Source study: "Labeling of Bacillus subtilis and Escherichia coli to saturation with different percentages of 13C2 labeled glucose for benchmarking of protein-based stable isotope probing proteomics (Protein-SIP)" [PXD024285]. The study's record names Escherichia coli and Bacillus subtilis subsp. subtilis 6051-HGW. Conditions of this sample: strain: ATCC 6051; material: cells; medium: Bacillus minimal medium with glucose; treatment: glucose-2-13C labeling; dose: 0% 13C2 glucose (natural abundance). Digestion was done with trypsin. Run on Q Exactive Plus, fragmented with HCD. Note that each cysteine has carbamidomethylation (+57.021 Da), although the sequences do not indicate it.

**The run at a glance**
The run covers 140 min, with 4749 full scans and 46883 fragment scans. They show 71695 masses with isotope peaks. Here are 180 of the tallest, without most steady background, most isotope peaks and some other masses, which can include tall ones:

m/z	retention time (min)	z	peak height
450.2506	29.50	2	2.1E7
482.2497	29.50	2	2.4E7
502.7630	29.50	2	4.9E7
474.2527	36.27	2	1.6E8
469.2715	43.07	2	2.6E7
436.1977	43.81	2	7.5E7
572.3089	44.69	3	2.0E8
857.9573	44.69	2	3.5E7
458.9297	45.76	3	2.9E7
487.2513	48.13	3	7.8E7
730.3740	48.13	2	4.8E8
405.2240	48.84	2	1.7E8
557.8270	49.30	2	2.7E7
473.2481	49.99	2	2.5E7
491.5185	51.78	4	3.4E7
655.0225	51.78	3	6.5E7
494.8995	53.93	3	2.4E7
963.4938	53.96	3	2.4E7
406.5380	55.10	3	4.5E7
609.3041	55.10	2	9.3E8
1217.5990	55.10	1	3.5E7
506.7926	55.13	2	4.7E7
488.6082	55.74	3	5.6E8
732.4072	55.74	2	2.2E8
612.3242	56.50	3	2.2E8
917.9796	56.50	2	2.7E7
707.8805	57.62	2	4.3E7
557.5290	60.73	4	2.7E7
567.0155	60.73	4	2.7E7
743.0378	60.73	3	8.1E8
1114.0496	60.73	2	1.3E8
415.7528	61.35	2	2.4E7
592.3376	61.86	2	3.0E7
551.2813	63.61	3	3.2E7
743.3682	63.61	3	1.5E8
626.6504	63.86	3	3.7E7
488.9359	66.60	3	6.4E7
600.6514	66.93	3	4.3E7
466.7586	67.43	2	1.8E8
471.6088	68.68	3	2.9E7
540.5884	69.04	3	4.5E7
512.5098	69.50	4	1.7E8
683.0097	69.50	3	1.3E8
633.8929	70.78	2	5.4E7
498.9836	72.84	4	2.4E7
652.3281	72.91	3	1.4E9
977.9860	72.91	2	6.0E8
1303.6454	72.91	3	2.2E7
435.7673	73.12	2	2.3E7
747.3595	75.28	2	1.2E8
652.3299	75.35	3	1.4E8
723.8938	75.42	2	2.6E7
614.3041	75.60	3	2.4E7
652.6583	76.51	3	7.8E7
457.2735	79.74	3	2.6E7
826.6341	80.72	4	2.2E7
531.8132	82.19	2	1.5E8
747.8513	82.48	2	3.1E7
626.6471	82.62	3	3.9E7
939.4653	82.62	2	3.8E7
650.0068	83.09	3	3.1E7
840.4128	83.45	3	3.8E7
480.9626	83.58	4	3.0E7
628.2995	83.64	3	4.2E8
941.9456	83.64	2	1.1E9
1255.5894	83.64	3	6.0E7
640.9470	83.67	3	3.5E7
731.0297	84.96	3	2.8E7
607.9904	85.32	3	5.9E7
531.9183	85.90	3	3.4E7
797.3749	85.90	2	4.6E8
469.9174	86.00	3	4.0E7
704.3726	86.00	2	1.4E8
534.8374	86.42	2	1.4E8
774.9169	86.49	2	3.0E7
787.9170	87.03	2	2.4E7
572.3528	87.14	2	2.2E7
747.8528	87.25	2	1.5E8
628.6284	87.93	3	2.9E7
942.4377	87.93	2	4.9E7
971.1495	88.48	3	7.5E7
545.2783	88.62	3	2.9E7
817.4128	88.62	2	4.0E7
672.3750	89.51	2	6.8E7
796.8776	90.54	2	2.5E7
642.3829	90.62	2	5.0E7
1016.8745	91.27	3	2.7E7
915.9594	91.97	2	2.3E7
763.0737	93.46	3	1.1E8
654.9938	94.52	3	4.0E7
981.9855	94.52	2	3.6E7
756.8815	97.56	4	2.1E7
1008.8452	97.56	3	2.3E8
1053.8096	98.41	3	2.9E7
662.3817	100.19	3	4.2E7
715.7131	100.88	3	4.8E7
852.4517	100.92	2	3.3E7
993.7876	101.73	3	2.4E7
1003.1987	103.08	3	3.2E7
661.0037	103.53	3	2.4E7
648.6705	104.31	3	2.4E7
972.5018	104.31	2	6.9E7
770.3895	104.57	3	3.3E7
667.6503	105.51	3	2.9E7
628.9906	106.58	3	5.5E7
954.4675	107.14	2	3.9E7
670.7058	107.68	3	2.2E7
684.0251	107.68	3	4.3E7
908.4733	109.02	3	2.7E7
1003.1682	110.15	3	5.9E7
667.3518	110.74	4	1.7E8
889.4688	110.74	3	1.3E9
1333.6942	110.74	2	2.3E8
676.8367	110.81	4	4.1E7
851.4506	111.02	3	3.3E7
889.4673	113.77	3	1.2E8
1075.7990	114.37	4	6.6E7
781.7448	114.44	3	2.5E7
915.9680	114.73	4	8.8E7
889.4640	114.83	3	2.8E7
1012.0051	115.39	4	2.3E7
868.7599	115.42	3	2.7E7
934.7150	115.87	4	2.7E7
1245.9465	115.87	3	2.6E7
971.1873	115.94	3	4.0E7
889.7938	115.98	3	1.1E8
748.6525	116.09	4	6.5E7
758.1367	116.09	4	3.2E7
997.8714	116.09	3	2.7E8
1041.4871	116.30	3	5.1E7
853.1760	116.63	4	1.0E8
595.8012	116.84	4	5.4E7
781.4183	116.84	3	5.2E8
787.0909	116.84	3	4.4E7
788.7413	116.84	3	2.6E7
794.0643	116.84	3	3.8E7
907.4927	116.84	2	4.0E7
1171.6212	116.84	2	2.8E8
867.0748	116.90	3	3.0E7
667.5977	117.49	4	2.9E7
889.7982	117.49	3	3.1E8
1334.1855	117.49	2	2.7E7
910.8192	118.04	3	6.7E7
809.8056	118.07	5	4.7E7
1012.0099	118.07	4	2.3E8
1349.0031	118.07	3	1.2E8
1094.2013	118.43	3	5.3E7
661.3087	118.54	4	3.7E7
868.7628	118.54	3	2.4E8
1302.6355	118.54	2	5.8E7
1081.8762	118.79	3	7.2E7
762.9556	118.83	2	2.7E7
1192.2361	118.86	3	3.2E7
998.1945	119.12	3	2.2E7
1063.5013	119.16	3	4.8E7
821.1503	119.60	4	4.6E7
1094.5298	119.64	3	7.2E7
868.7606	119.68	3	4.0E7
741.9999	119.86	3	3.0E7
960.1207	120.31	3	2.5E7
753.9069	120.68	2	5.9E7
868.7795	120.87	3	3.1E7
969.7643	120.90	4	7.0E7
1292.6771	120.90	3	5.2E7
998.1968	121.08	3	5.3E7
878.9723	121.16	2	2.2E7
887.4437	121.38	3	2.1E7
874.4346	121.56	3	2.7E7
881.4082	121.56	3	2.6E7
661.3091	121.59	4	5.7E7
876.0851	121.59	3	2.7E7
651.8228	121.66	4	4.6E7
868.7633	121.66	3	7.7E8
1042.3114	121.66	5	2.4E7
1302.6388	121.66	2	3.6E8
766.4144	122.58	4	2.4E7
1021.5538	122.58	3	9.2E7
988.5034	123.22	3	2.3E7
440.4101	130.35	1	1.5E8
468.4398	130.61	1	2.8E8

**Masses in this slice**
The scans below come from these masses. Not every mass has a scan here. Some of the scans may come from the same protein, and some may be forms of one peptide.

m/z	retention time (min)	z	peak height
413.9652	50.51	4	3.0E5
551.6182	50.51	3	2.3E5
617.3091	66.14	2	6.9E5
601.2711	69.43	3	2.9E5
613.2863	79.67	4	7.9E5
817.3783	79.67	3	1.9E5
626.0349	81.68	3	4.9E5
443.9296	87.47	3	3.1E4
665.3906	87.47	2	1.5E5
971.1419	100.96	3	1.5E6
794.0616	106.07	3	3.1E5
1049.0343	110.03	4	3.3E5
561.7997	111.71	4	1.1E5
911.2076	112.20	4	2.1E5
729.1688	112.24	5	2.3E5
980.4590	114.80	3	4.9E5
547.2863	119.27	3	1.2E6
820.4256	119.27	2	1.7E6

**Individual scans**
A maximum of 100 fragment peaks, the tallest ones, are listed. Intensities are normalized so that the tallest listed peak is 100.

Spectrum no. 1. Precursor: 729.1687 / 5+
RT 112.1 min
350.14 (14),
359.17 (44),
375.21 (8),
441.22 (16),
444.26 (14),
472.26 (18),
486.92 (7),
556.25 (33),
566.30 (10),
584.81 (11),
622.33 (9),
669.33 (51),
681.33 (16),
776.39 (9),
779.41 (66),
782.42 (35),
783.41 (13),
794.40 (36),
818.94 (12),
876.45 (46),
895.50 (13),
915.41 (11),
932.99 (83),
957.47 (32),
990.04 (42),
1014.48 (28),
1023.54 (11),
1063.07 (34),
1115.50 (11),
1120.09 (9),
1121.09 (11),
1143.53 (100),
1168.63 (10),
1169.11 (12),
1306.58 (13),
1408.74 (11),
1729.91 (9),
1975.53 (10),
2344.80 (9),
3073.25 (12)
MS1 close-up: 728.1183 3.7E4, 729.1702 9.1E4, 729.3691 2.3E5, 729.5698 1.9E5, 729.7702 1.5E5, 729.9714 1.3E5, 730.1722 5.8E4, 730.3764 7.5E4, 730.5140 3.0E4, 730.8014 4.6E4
Annotation:
m/z 350.14: int. YGE
m/z 359.17: int. PNF
m/z 375.21: int. NFI
m/z 441.22: y3
m/z 472.26: int. PNFI
m/z 556.25: y4
m/z 566.30: b5
m/z 622.33: y15^3
m/z 669.33: y5
m/z 681.33: b6
m/z 776.39: b7-H2O
m/z 779.41: y19^3
m/z 782.42: y6
m/z 794.40: b7
m/z 818.94: y13^2
m/z 876.45: y14^2
m/z 895.50: y7
m/z 932.99: y15^2
m/z 957.47: b8
m/z 1014.48: b9
m/z 1063.07: y17^2
m/z 1120.09: y18^2
m/z 1143.53: b10
m/z 1168.63: y19^2
m/z 1306.58: b11
m/z 1408.74: y11
Possible peptides:
#1 DITVHDLYGEYPNFIIDVEKEQQLLLDHER, 99%
Source protein: Uncharacterized NAD(P)H oxidoreductase YrkL (yrkL, P54439)

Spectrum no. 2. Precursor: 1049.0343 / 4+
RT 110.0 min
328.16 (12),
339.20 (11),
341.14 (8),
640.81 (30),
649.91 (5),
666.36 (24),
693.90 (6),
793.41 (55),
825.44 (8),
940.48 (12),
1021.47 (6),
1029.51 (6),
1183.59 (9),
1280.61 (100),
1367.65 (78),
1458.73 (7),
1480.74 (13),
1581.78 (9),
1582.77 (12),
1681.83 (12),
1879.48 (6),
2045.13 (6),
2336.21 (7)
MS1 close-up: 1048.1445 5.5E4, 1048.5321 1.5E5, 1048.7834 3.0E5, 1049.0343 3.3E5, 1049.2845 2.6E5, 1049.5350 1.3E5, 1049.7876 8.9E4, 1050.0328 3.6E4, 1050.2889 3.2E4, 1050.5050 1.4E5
Annotation:
m/z 328.16: b3
m/z 339.20: int. PQI
m/z 341.14: int. PDQ
m/z 640.81: y11^2
m/z 666.36: b6
m/z 793.41: y7
m/z 940.48: y8
m/z 1183.59: b21-NH3^2
m/z 1280.61: y11
m/z 1367.65: y12
m/z 1458.73: b13
m/z 1480.74: y13
m/z 1581.78: y14
m/z 1582.77: y14 iso1
Possible peptides:
#1 NVNPQIIESYDGKDIVLNEQLQVTLSPDQFPELSGYK with an M+2 precursor, 85%
Source protein: Peptidase T (pepT, P55179)

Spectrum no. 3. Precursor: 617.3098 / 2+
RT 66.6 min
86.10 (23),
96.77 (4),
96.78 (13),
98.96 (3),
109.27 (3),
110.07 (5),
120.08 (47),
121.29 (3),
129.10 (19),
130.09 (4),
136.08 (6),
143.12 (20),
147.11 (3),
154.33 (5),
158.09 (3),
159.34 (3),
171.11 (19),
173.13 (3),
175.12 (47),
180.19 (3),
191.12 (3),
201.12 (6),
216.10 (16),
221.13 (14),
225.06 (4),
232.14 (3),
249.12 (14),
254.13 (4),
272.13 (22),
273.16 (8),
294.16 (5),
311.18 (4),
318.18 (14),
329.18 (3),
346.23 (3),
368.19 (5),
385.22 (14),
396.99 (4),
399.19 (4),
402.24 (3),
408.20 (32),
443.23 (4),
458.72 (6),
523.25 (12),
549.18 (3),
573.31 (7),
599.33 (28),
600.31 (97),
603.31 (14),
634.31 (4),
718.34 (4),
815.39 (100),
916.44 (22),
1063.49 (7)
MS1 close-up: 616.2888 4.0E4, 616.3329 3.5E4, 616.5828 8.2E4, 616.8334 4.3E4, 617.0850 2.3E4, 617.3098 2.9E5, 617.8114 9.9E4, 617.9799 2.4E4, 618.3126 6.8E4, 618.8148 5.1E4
Annotation:
m/z 86.10: Imm-L/I
m/z 120.08: Imm-F
m/z 143.12: a2
m/z 158.09: y1-NH3
m/z 171.11: b2
m/z 175.12: y1
m/z 221.13: int. FT-CO
m/z 232.14: y2
m/z 249.12: int. FT
m/z 318.18: b3
m/z 399.19: y7-H2O^2
m/z 408.20: y7^2
m/z 458.72: y8^2
m/z 523.25: y9-H2O^2
m/z 603.31: y5
m/z 718.34: y6
m/z 815.39: y7
m/z 916.44: y8
m/z 1063.49: y9
Possible peptides:
#1 VAFTPDEEIGR, 99%
Source protein: Peptidase T (pepT, P55179)

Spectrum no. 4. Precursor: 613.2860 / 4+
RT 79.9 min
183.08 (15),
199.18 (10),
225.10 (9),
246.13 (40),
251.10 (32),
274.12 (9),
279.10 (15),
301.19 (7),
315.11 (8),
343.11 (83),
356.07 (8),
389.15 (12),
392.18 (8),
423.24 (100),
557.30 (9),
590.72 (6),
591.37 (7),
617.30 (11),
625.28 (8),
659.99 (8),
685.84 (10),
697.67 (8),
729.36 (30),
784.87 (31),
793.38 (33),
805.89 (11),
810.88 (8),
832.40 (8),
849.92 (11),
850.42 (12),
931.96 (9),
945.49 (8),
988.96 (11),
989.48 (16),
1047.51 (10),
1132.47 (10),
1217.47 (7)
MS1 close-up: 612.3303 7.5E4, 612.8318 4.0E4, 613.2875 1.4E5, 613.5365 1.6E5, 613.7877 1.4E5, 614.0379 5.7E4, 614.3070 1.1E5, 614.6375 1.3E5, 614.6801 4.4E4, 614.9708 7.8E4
Annotation:
m/z 183.08: b2-H2O
m/z 225.10: int. SH
m/z 246.13: int. CL-CO
m/z 251.10: int. DY-CO
m/z 274.12: int. CL
m/z 279.10: int. DY
m/z 343.11: b3-H2O
m/z 389.15: int. CLD
m/z 392.18: int. LDY
m/z 423.24: y7^2
m/z 617.30: y10^2
m/z 685.84: y11^2
m/z 729.36: y12^2
m/z 784.87: y13-NH3^2
m/z 793.38: y13^2
m/z 849.92: y14^2
m/z 850.42: y14^2 iso1
m/z 988.96: y16^2
m/z 1047.51: y9
Possible peptides:
#1 EACLDYIQSHWSDMRPNSLK, 90%
Source protein: Uncharacterized protein YbdZ (ybdZ, C0H3Q6)

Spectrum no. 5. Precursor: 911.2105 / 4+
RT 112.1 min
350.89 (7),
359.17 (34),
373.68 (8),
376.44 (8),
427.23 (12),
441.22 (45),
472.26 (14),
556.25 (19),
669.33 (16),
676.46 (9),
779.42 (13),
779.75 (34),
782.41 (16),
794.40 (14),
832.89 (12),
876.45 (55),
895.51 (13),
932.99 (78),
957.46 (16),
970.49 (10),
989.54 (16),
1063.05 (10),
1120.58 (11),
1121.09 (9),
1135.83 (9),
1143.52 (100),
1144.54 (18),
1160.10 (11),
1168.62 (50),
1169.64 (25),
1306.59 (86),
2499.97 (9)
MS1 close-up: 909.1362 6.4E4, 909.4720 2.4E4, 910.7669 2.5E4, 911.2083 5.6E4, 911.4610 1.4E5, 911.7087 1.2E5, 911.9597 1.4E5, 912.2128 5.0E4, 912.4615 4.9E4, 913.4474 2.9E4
Same neutral mass as scan 1, in a different charge state and at about the same time. Shared peaks include scan 1's y5, y6, y7, y14^2, y15^2, y17^2, y19^2 and y19^3.
Annotation:
m/z 359.17: int. PNF
m/z 441.22: y3
m/z 472.26: int. PNFI
m/z 556.25: y4
m/z 669.33: y5
m/z 779.42: y19^3
m/z 779.75: y19^3 iso1
m/z 782.41: y6
m/z 794.40: b7
m/z 832.89: b14^2
m/z 876.45: y14^2
m/z 895.51: y7
m/z 932.99: y15^2
m/z 957.46: b8
m/z 989.54: y16^2
m/z 1063.05: y17^2
m/z 1143.52: b10
m/z 1160.10: y19-NH3^2
m/z 1168.62: y19^2
m/z 1306.59: b11
Possible peptides:
#1 DITVHDLYGEYPNFIIDVEKEQQLLLDHER, 90%
Source protein: Uncharacterized NAD(P)H oxidoreductase YrkL (yrkL, P54439)

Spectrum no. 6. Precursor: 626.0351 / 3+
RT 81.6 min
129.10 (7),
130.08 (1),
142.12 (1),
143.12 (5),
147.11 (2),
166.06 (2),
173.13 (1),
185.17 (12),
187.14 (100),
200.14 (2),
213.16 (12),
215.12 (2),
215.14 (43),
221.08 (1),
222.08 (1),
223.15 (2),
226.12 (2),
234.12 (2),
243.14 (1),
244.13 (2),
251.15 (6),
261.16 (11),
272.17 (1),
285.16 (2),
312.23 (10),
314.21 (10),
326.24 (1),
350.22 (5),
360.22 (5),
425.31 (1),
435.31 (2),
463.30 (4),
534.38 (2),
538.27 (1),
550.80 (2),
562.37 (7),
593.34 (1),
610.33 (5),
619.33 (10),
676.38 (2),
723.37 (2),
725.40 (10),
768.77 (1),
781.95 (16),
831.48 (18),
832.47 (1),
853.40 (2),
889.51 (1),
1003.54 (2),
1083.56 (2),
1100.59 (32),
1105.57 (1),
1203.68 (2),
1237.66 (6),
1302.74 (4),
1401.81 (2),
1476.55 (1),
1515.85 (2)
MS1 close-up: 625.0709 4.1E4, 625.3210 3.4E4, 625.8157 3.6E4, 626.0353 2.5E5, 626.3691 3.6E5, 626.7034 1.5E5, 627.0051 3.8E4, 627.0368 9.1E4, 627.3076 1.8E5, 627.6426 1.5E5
Annotation:
m/z 129.10: y1-H2O
m/z 130.08: y1-NH3
m/z 147.11: y1
m/z 185.17: int. LV-CO
m/z 187.14: a2
m/z 213.16: int. LV
m/z 215.14: b2
m/z 223.15: int. IH-CO
m/z 243.14: y2-H2O
m/z 244.13: y2-NH3
m/z 251.15: int. IH
m/z 261.16: y2
m/z 312.23: int. VIV
m/z 314.21: b3
m/z 326.24: int. LVI
m/z 350.22: int. VIH
m/z 360.22: y3
m/z 425.31: int. LVIV
m/z 463.30: int. IVIH
m/z 550.80: y10^2
m/z 610.33: y11-H2O^2
m/z 619.33: y11^2
m/z 725.40: y13^2
m/z 781.95: y14^2
m/z 831.48: y15^2
m/z 889.51: y8
m/z 1003.54: y9
m/z 1083.56: y10-NH3
m/z 1100.59: y10
m/z 1237.66: y11
Possible peptides:
#1 TLVIVIHPNLETSVVNK, 99%
Source protein: Uncharacterized NAD(P)H oxidoreductase YrkL (yrkL, P54439)

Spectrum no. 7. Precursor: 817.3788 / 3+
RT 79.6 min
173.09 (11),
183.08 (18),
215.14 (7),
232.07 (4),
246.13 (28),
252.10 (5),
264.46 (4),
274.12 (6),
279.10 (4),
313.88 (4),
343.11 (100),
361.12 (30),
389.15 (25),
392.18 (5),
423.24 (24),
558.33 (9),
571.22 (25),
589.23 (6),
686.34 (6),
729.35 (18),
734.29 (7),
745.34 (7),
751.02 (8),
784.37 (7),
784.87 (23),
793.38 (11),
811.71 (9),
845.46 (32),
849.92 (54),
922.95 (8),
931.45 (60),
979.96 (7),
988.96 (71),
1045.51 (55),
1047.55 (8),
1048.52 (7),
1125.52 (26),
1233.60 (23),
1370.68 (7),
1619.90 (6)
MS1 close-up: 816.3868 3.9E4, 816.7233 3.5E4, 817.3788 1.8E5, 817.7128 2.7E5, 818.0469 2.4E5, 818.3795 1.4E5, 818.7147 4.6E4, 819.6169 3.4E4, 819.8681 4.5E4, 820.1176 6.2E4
Same neutral mass as scan 4, at another charge and at about the same time. Recurring here: scan 4's y7^2, y12^2, y13^2, y14^2 and y16^2.
Annotation:
m/z 173.09: a2
m/z 183.08: b2-H2O
m/z 232.07: int. AC
m/z 246.13: int. CL-CO
m/z 274.12: int. CL
m/z 279.10: int. DY
m/z 343.11: b3-H2O
m/z 361.12: b3
m/z 389.15: int. CLD
m/z 392.18: int. LDY
m/z 423.24: y7^2
m/z 558.33: y5
m/z 571.22: b5-H2O
m/z 589.23: b5
m/z 729.35: y12^2
m/z 734.29: b6-H2O
m/z 784.37: y13-H2O^2
m/z 784.87: y13-NH3^2
m/z 793.38: y13^2
m/z 811.71: parent-NH3^3
m/z 845.46: y7
m/z 849.92: y14^2
m/z 922.95: y15-NH3^2
m/z 931.45: y15^2
m/z 979.96: y16-H2O^2
m/z 988.96: y16^2
m/z 1045.51: y17^2
m/z 1125.52: y18^2
m/z 1233.60: y10
m/z 1370.68: y11
Possible peptides:
#1 EACLDYIQSHWSDMRPNSLK, 99%
Source protein: Uncharacterized protein YbdZ (ybdZ, C0H3Q6)

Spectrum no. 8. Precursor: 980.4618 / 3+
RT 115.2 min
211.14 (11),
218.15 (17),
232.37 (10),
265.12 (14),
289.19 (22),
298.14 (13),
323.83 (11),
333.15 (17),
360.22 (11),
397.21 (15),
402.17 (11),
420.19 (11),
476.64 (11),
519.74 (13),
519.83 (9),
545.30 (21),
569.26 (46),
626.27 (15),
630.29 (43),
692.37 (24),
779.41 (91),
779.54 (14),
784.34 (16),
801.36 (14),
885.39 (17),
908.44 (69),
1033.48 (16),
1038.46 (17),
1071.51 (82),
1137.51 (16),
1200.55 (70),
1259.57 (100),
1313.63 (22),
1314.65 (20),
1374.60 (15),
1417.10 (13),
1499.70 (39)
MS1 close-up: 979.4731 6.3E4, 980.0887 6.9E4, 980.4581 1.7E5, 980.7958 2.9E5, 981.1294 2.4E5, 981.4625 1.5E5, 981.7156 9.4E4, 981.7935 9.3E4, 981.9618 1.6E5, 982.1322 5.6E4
Annotation:
m/z 211.14: int. PL
m/z 218.15: y2
m/z 265.12: int. YT
m/z 289.19: y3
m/z 333.15: b3
m/z 360.22: y4
m/z 397.21: int. PLGE
m/z 402.17: b4-H2O
m/z 420.19: b4
m/z 545.30: y6
m/z 692.37: y7
m/z 779.41: y8
m/z 784.34: b7-NH3
m/z 801.36: b7
m/z 908.44: y9
m/z 1071.51: y10
m/z 1200.55: y11
m/z 1313.63: y12
m/z 1499.70: y14
Possible peptides:
#1 FNASFAYTVDGGPLGELEYESFNAAAAK, 99%
Source protein: Peptidase T (pepT, P55179)

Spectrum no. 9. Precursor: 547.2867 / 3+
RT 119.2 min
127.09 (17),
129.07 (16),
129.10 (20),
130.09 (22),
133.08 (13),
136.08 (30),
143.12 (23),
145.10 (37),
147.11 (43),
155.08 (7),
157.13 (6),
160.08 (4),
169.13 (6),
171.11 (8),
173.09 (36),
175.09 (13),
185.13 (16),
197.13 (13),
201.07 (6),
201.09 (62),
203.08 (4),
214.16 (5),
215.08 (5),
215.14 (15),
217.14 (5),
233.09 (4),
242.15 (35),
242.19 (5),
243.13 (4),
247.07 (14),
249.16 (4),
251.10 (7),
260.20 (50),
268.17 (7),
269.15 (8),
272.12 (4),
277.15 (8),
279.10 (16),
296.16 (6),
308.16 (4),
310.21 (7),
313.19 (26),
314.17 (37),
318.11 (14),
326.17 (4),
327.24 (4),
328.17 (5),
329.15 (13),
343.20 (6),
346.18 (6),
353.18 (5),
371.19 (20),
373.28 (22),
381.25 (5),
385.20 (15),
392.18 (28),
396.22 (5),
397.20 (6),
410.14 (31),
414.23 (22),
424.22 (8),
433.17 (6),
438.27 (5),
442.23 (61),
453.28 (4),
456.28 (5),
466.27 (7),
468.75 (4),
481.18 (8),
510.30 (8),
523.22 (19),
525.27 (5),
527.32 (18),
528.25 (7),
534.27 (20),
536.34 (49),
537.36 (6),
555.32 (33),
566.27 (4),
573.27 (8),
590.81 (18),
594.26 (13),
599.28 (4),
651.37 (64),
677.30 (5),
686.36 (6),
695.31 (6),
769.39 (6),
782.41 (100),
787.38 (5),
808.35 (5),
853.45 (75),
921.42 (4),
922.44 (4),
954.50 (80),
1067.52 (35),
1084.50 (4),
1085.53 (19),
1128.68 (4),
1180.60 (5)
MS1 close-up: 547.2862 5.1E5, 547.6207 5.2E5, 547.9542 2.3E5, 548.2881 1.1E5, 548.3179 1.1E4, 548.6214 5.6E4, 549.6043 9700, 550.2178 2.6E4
Annotation:
m/z 129.07: b2
m/z 129.10: y1-H2O
m/z 130.09: y1-NH3
m/z 136.08: Imm-Y
m/z 143.12: int. GI-CO
m/z 145.10: int. TA-CO
m/z 147.11: y1
m/z 155.08: int. TA-H2O
m/z 157.13: int. IA-CO
m/z 171.11: int. GI
m/z 173.09: int. TA
m/z 175.09: int. AM-CO
m/z 185.13: int. IA
m/z 201.09: int. AE
m/z 203.08: int. AM
m/z 214.16: a3
m/z 215.08: int. MT-H2O
m/z 215.14: int. EI-CO
m/z 233.09: int. MT
m/z 242.15: b3
m/z 242.19: y2-H2O
m/z 243.13: int. EI
m/z 247.07: int. MD
m/z 249.16: int. YL-CO
m/z 251.10: int. DY-CO
m/z 260.20: y2
m/z 277.15: int. YL
m/z 279.10: int. DY
m/z 296.16: int. IAE-H2O
m/z 313.19: b4
m/z 314.17: int. IAE
m/z 318.11: int. AMD
m/z 328.17: int. IMT-H2O
m/z 346.18: int. IMT
m/z 371.19: int. GIAE
m/z 373.28: y3
m/z 392.18: int. DYL
m/z 410.14: int. MDY
m/z 414.23: a5
m/z 424.22: b5-H2O
m/z 442.23: b5
m/z 468.75: y8-H2O^2
m/z 481.18: int. AMDY
m/z 523.22: int. MDYL
m/z 527.32: a6
m/z 534.27: y9-H2O^2
m/z 536.34: y4
m/z 555.32: b6
m/z 590.81: y10-H2O^2
m/z 651.37: y5
m/z 686.36: b7
m/z 769.39: b8-H2O
m/z 782.41: y6
m/z 853.45: y7
m/z 954.50: y8
m/z 1067.52: y9-H2O
m/z 1085.53: y9
m/z 1180.60: y10-H2O
Possible peptides:
#1 AGIAEIMTAMDYLIK, 99%
Source protein: Peptidase T (pepT, P55179)

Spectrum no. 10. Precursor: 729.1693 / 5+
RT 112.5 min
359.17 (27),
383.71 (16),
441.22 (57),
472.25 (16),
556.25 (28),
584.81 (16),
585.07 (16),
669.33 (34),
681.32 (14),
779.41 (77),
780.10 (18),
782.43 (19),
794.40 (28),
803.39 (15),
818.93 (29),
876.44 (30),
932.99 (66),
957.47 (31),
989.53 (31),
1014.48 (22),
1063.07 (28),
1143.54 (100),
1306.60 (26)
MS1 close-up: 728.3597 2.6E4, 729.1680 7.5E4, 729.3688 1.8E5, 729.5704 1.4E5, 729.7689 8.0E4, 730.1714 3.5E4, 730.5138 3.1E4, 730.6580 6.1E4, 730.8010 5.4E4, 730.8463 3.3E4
Same neutral mass as scan 5, in a different charge state and at about the same time. The peaks in common include scan 5's y4, y5, y6, y14^2, y15^2, y16^2, y17^2 and y19^3.
Annotation:
m/z 359.17: int. PNF
m/z 441.22: y3
m/z 472.25: int. PNFI
m/z 556.25: y4
m/z 669.33: y5
m/z 681.32: b6
m/z 779.41: y19^3
m/z 782.43: y6
m/z 794.40: b7
m/z 818.93: y13^2
m/z 876.44: y14^2
m/z 932.99: y15^2
m/z 957.47: b8
m/z 989.53: y16^2
m/z 1014.48: b9
m/z 1063.07: y17^2
m/z 1143.54: b10
m/z 1306.60: b11
Possible peptides:
#1 DITVHDLYGEYPNFIIDVEKEQQLLLDHER, 99%
Source protein: Uncharacterized NAD(P)H oxidoreductase YrkL (yrkL, P54439)

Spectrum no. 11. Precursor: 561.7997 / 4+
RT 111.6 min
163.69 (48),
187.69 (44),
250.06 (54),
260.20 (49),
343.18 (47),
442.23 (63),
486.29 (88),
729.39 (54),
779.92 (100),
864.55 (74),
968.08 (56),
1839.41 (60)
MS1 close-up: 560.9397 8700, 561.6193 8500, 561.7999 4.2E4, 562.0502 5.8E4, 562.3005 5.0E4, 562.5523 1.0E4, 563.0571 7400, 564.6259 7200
Annotation:
m/z 260.20: y2
m/z 442.23: b5
m/z 486.29: y4
m/z 729.39: y12^2
m/z 779.92: y13^2
m/z 864.55: y7
Possible peptides:
#1 AGIAEIMTAMDYLIKHPEIK, 90%
Source protein: Peptidase T (pepT, P55179)

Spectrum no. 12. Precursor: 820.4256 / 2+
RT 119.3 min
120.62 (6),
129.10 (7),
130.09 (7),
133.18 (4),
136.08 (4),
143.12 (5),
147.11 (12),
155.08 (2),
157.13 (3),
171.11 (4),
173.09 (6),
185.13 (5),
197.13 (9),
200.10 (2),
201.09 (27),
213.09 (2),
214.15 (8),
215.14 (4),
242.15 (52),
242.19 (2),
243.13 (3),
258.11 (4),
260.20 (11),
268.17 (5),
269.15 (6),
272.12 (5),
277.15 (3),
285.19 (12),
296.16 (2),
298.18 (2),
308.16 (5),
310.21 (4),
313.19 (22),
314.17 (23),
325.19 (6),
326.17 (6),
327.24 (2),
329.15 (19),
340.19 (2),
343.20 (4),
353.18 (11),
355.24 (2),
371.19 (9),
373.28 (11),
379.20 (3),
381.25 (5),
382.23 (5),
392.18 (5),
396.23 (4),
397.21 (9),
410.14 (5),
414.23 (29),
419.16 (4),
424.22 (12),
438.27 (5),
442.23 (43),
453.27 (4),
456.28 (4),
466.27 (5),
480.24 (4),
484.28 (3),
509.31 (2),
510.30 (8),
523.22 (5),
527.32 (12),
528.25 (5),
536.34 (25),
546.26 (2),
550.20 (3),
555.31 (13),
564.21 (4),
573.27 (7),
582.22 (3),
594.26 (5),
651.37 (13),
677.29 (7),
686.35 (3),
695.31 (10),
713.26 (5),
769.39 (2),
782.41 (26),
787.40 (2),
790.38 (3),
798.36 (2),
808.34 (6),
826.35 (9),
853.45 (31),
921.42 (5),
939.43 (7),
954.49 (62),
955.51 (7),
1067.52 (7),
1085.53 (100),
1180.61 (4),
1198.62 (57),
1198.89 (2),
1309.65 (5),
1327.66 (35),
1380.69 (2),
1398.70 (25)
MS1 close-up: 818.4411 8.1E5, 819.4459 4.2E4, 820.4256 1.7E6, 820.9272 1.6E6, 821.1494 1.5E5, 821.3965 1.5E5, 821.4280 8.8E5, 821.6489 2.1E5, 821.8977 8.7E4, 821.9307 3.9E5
The same neutral mass as scan 9, at another charge and at about the same time. The peaks in common include that scan's y2, y3, y4, y5, y6, y7, y8 and y9.
Annotation:
m/z 129.10: y1-H2O
m/z 130.09: y1-NH3
m/z 136.08: Imm-Y
m/z 143.12: int. GI-CO
m/z 147.11: y1
m/z 155.08: int. TA-H2O
m/z 157.13: int. IA-CO
m/z 171.11: int. GI
m/z 173.09: int. TA
m/z 185.13: int. IA
m/z 201.09: int. AE
m/z 214.15: a3
m/z 215.14: int. EI-CO
m/z 242.15: b3
m/z 242.19: y2-H2O
m/z 243.13: int. EI
m/z 260.20: y2
m/z 277.15: int. YL
m/z 285.19: a4
m/z 296.16: int. IAE-H2O
m/z 313.19: b4
m/z 314.17: int. IAE
m/z 371.19: int. GIAE
m/z 373.28: y3
m/z 392.18: int. DYL
m/z 410.14: int. MDY
m/z 414.23: a5
m/z 419.16: int. TAMD
m/z 424.22: b5-H2O
m/z 442.23: b5
m/z 523.22: int. MDYL
m/z 527.32: a6
m/z 536.34: y4
m/z 555.31: b6
m/z 651.37: y5
m/z 686.35: b7
m/z 769.39: b8-H2O
m/z 782.41: y6
m/z 787.40: b8
m/z 853.45: y7
m/z 954.49: y8
m/z 1067.52: y9-H2O
m/z 1085.53: y9
m/z 1180.61: y10-H2O
m/z 1198.62: y10
m/z 1309.65: y11-H2O
m/z 1327.66: y11
m/z 1380.69: y12-H2O
m/z 1398.70: y12
Possible peptides:
#1 AGIAEIMTAMDYLIK, 99%
Source protein: Peptidase T (pepT, P55179)

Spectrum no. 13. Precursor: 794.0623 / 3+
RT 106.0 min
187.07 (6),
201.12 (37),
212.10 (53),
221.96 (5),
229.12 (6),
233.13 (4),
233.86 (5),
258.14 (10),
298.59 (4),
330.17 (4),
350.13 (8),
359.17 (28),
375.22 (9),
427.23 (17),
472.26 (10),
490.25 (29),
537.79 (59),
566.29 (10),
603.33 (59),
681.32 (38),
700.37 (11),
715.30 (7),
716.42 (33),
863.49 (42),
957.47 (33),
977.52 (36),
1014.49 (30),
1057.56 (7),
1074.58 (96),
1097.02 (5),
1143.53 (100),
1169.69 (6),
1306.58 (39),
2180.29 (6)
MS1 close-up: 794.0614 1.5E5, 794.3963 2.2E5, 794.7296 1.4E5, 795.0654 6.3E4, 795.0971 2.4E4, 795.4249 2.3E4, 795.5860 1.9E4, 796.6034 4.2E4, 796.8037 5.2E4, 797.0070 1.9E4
Compared with scan 1, the neutral mass is about 1261.64 Da lighter. Recurring here: that scan's b5, b6, b8, b9, b10 and b11.
Annotation:
m/z 187.07: int. GE
m/z 201.12: a2
m/z 212.10: int. PN
m/z 229.12: b2
m/z 258.14: y2-H2O
m/z 330.17: b3
m/z 350.13: int. YGE
m/z 359.17: int. PNF
m/z 375.22: y3
m/z 472.26: int. PNFI
m/z 490.25: y4
m/z 537.79: y9^2
m/z 566.29: b5
m/z 603.33: y5
m/z 681.32: b6
m/z 700.37: int. PNFIID
m/z 716.42: y6
m/z 863.49: y7
m/z 957.47: b8
m/z 977.52: y8
m/z 1014.49: b9
m/z 1057.56: y9-NH3
m/z 1074.58: y9
m/z 1143.53: b10
m/z 1306.58: b11
Possible peptides:
#1 DITVHDLYGEYPNFIIDVEK, 99%
Source protein: Uncharacterized NAD(P)H oxidoreductase YrkL (yrkL, P54439)

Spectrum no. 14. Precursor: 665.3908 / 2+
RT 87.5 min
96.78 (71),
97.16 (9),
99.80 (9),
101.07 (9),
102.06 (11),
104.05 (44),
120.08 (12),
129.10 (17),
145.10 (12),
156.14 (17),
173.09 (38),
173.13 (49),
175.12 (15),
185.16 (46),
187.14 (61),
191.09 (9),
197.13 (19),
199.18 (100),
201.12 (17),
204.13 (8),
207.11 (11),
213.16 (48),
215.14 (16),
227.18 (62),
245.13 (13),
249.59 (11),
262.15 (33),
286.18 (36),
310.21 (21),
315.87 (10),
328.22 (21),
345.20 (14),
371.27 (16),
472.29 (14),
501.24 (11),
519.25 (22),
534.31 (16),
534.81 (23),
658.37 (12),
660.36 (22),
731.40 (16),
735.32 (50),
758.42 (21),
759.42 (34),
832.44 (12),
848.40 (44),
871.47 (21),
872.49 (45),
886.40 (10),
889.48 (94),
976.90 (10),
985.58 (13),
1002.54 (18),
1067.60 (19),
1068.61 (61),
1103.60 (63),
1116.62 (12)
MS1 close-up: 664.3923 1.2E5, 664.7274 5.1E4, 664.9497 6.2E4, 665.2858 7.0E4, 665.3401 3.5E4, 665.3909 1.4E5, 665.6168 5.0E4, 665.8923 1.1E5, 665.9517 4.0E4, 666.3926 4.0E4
Annotation:
m/z 175.12: y1
m/z 199.18: a2
m/z 227.18: b2
m/z 262.15: y2
m/z 310.21: b3-H2O
m/z 328.22: b3
m/z 660.36: y6
m/z 731.40: y7
m/z 832.44: y8
m/z 871.47: y9-H2O
m/z 889.48: y9
m/z 1068.61: b11
m/z 1103.60: y11
Possible peptides:
#1 LITIGTAGILDSR, 99%
Source protein: Uncharacterized protein YheG (yheG, O07548)

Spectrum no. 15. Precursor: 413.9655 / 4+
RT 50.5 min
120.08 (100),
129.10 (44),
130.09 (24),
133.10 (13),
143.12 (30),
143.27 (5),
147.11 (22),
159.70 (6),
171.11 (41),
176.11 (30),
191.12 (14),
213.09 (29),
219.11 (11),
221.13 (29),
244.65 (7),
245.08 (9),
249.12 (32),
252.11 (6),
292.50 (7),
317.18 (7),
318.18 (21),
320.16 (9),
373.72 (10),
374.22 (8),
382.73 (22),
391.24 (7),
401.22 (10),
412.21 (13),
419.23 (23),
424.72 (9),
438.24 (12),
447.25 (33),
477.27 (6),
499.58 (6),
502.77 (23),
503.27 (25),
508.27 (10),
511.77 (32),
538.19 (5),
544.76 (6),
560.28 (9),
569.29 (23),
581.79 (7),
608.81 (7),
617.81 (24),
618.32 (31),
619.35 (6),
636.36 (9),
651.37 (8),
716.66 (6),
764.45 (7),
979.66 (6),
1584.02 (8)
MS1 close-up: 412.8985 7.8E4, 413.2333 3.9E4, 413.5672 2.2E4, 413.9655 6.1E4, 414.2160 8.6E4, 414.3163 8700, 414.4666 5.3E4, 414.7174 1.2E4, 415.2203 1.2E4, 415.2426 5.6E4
Compared with scan 3, this peptide measures about 419.23 Da heavier. Recurring here: scan 3's b2 and b3. Moved by the same mass, divided by the ion's charge: that scan's y2 to 651.37 (y6 here), y7^2 to 617.81 (y11^2 here).
Annotation:
m/z 120.08: Imm-F
m/z 129.10: y1-H2O
m/z 130.09: y1-NH3
m/z 143.12: a2
m/z 147.11: y1
m/z 171.11: b2
m/z 191.12: y3^2
m/z 213.09: int. PD
m/z 219.11: int. AF
m/z 221.13: int. FT-CO
m/z 245.08: int. DE
m/z 249.12: int. FT
m/z 318.18: b3
m/z 320.16: int. AFT
m/z 374.22: y7-NH3^2
m/z 382.73: y7^2
m/z 391.24: a4
m/z 401.22: b4-H2O
m/z 412.21: y11^3
m/z 419.23: b4
m/z 438.24: y4
m/z 447.25: y8^2
m/z 502.77: y9-H2O^2
m/z 503.27: y9-H2O^2 iso1
m/z 511.77: y9^2
m/z 560.28: y10-H2O^2
m/z 569.29: y10^2
m/z 608.81: y11-H2O^2
m/z 617.81: y11^2
m/z 651.37: y6
m/z 764.45: y7
Possible peptides:
#1 VAFTPDEEIGRGPHK, 99%
Source protein: Peptidase T (pepT, P55179)

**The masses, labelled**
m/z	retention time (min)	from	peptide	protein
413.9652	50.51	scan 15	VAFTPDEEIGRGPHK	pepT
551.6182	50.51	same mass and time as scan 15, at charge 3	VAFTPDEEIGRGPHK	pepT
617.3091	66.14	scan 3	VAFTPDEEIGR	pepT
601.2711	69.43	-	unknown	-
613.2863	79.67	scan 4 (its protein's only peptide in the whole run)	EACLDYIQSHWSDMRPNSLK	ybdZ (rests on one peptide)
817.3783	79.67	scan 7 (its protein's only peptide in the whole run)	EACLDYIQSHWSDMRPNSLK	ybdZ (rests on one peptide)
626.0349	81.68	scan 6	TLVIVIHPNLETSVVNK	yrkL
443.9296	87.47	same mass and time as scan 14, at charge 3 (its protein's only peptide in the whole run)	LITIGTAGILDSR	yheG (rests on one peptide)
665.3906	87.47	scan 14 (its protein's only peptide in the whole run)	LITIGTAGILDSR	yheG (rests on one peptide)
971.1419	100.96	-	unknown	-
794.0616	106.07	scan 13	DITVHDLYGEYPNFIIDVEK	yrkL
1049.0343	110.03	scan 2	NVNPQIIESYDGKDIVLNEQLQVTLSPDQFPELSGYK with an M+2 precursor	pepT
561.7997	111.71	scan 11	AGIAEIMTAMDYLIKHPEIK	pepT
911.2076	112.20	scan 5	DITVHDLYGEYPNFIIDVEKEQQLLLDHER	yrkL
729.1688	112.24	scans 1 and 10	DITVHDLYGEYPNFIIDVEKEQQLLLDHER	yrkL
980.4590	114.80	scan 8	FNASFAYTVDGGPLGELEYESFNAAAAK	pepT
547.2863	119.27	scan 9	AGIAEIMTAMDYLIK	pepT
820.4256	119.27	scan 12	AGIAEIMTAMDYLIK	pepT

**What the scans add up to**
- Scans 1, 5, 6, 10 and 13: 3 peptides of Uncharacterized NAD(P)H oxidoreductase YrkL (yrkL, P54439). These scans cover residues 3-19 and 30-59 of its 174 residues.
- Scans 2, 3, 8, 9, 11, 12 and 15: 6 peptides of Peptidase T (pepT, P55179). These scans cover residues 90-126, 145-164, 170-184 and 190-217 of its 410 residues.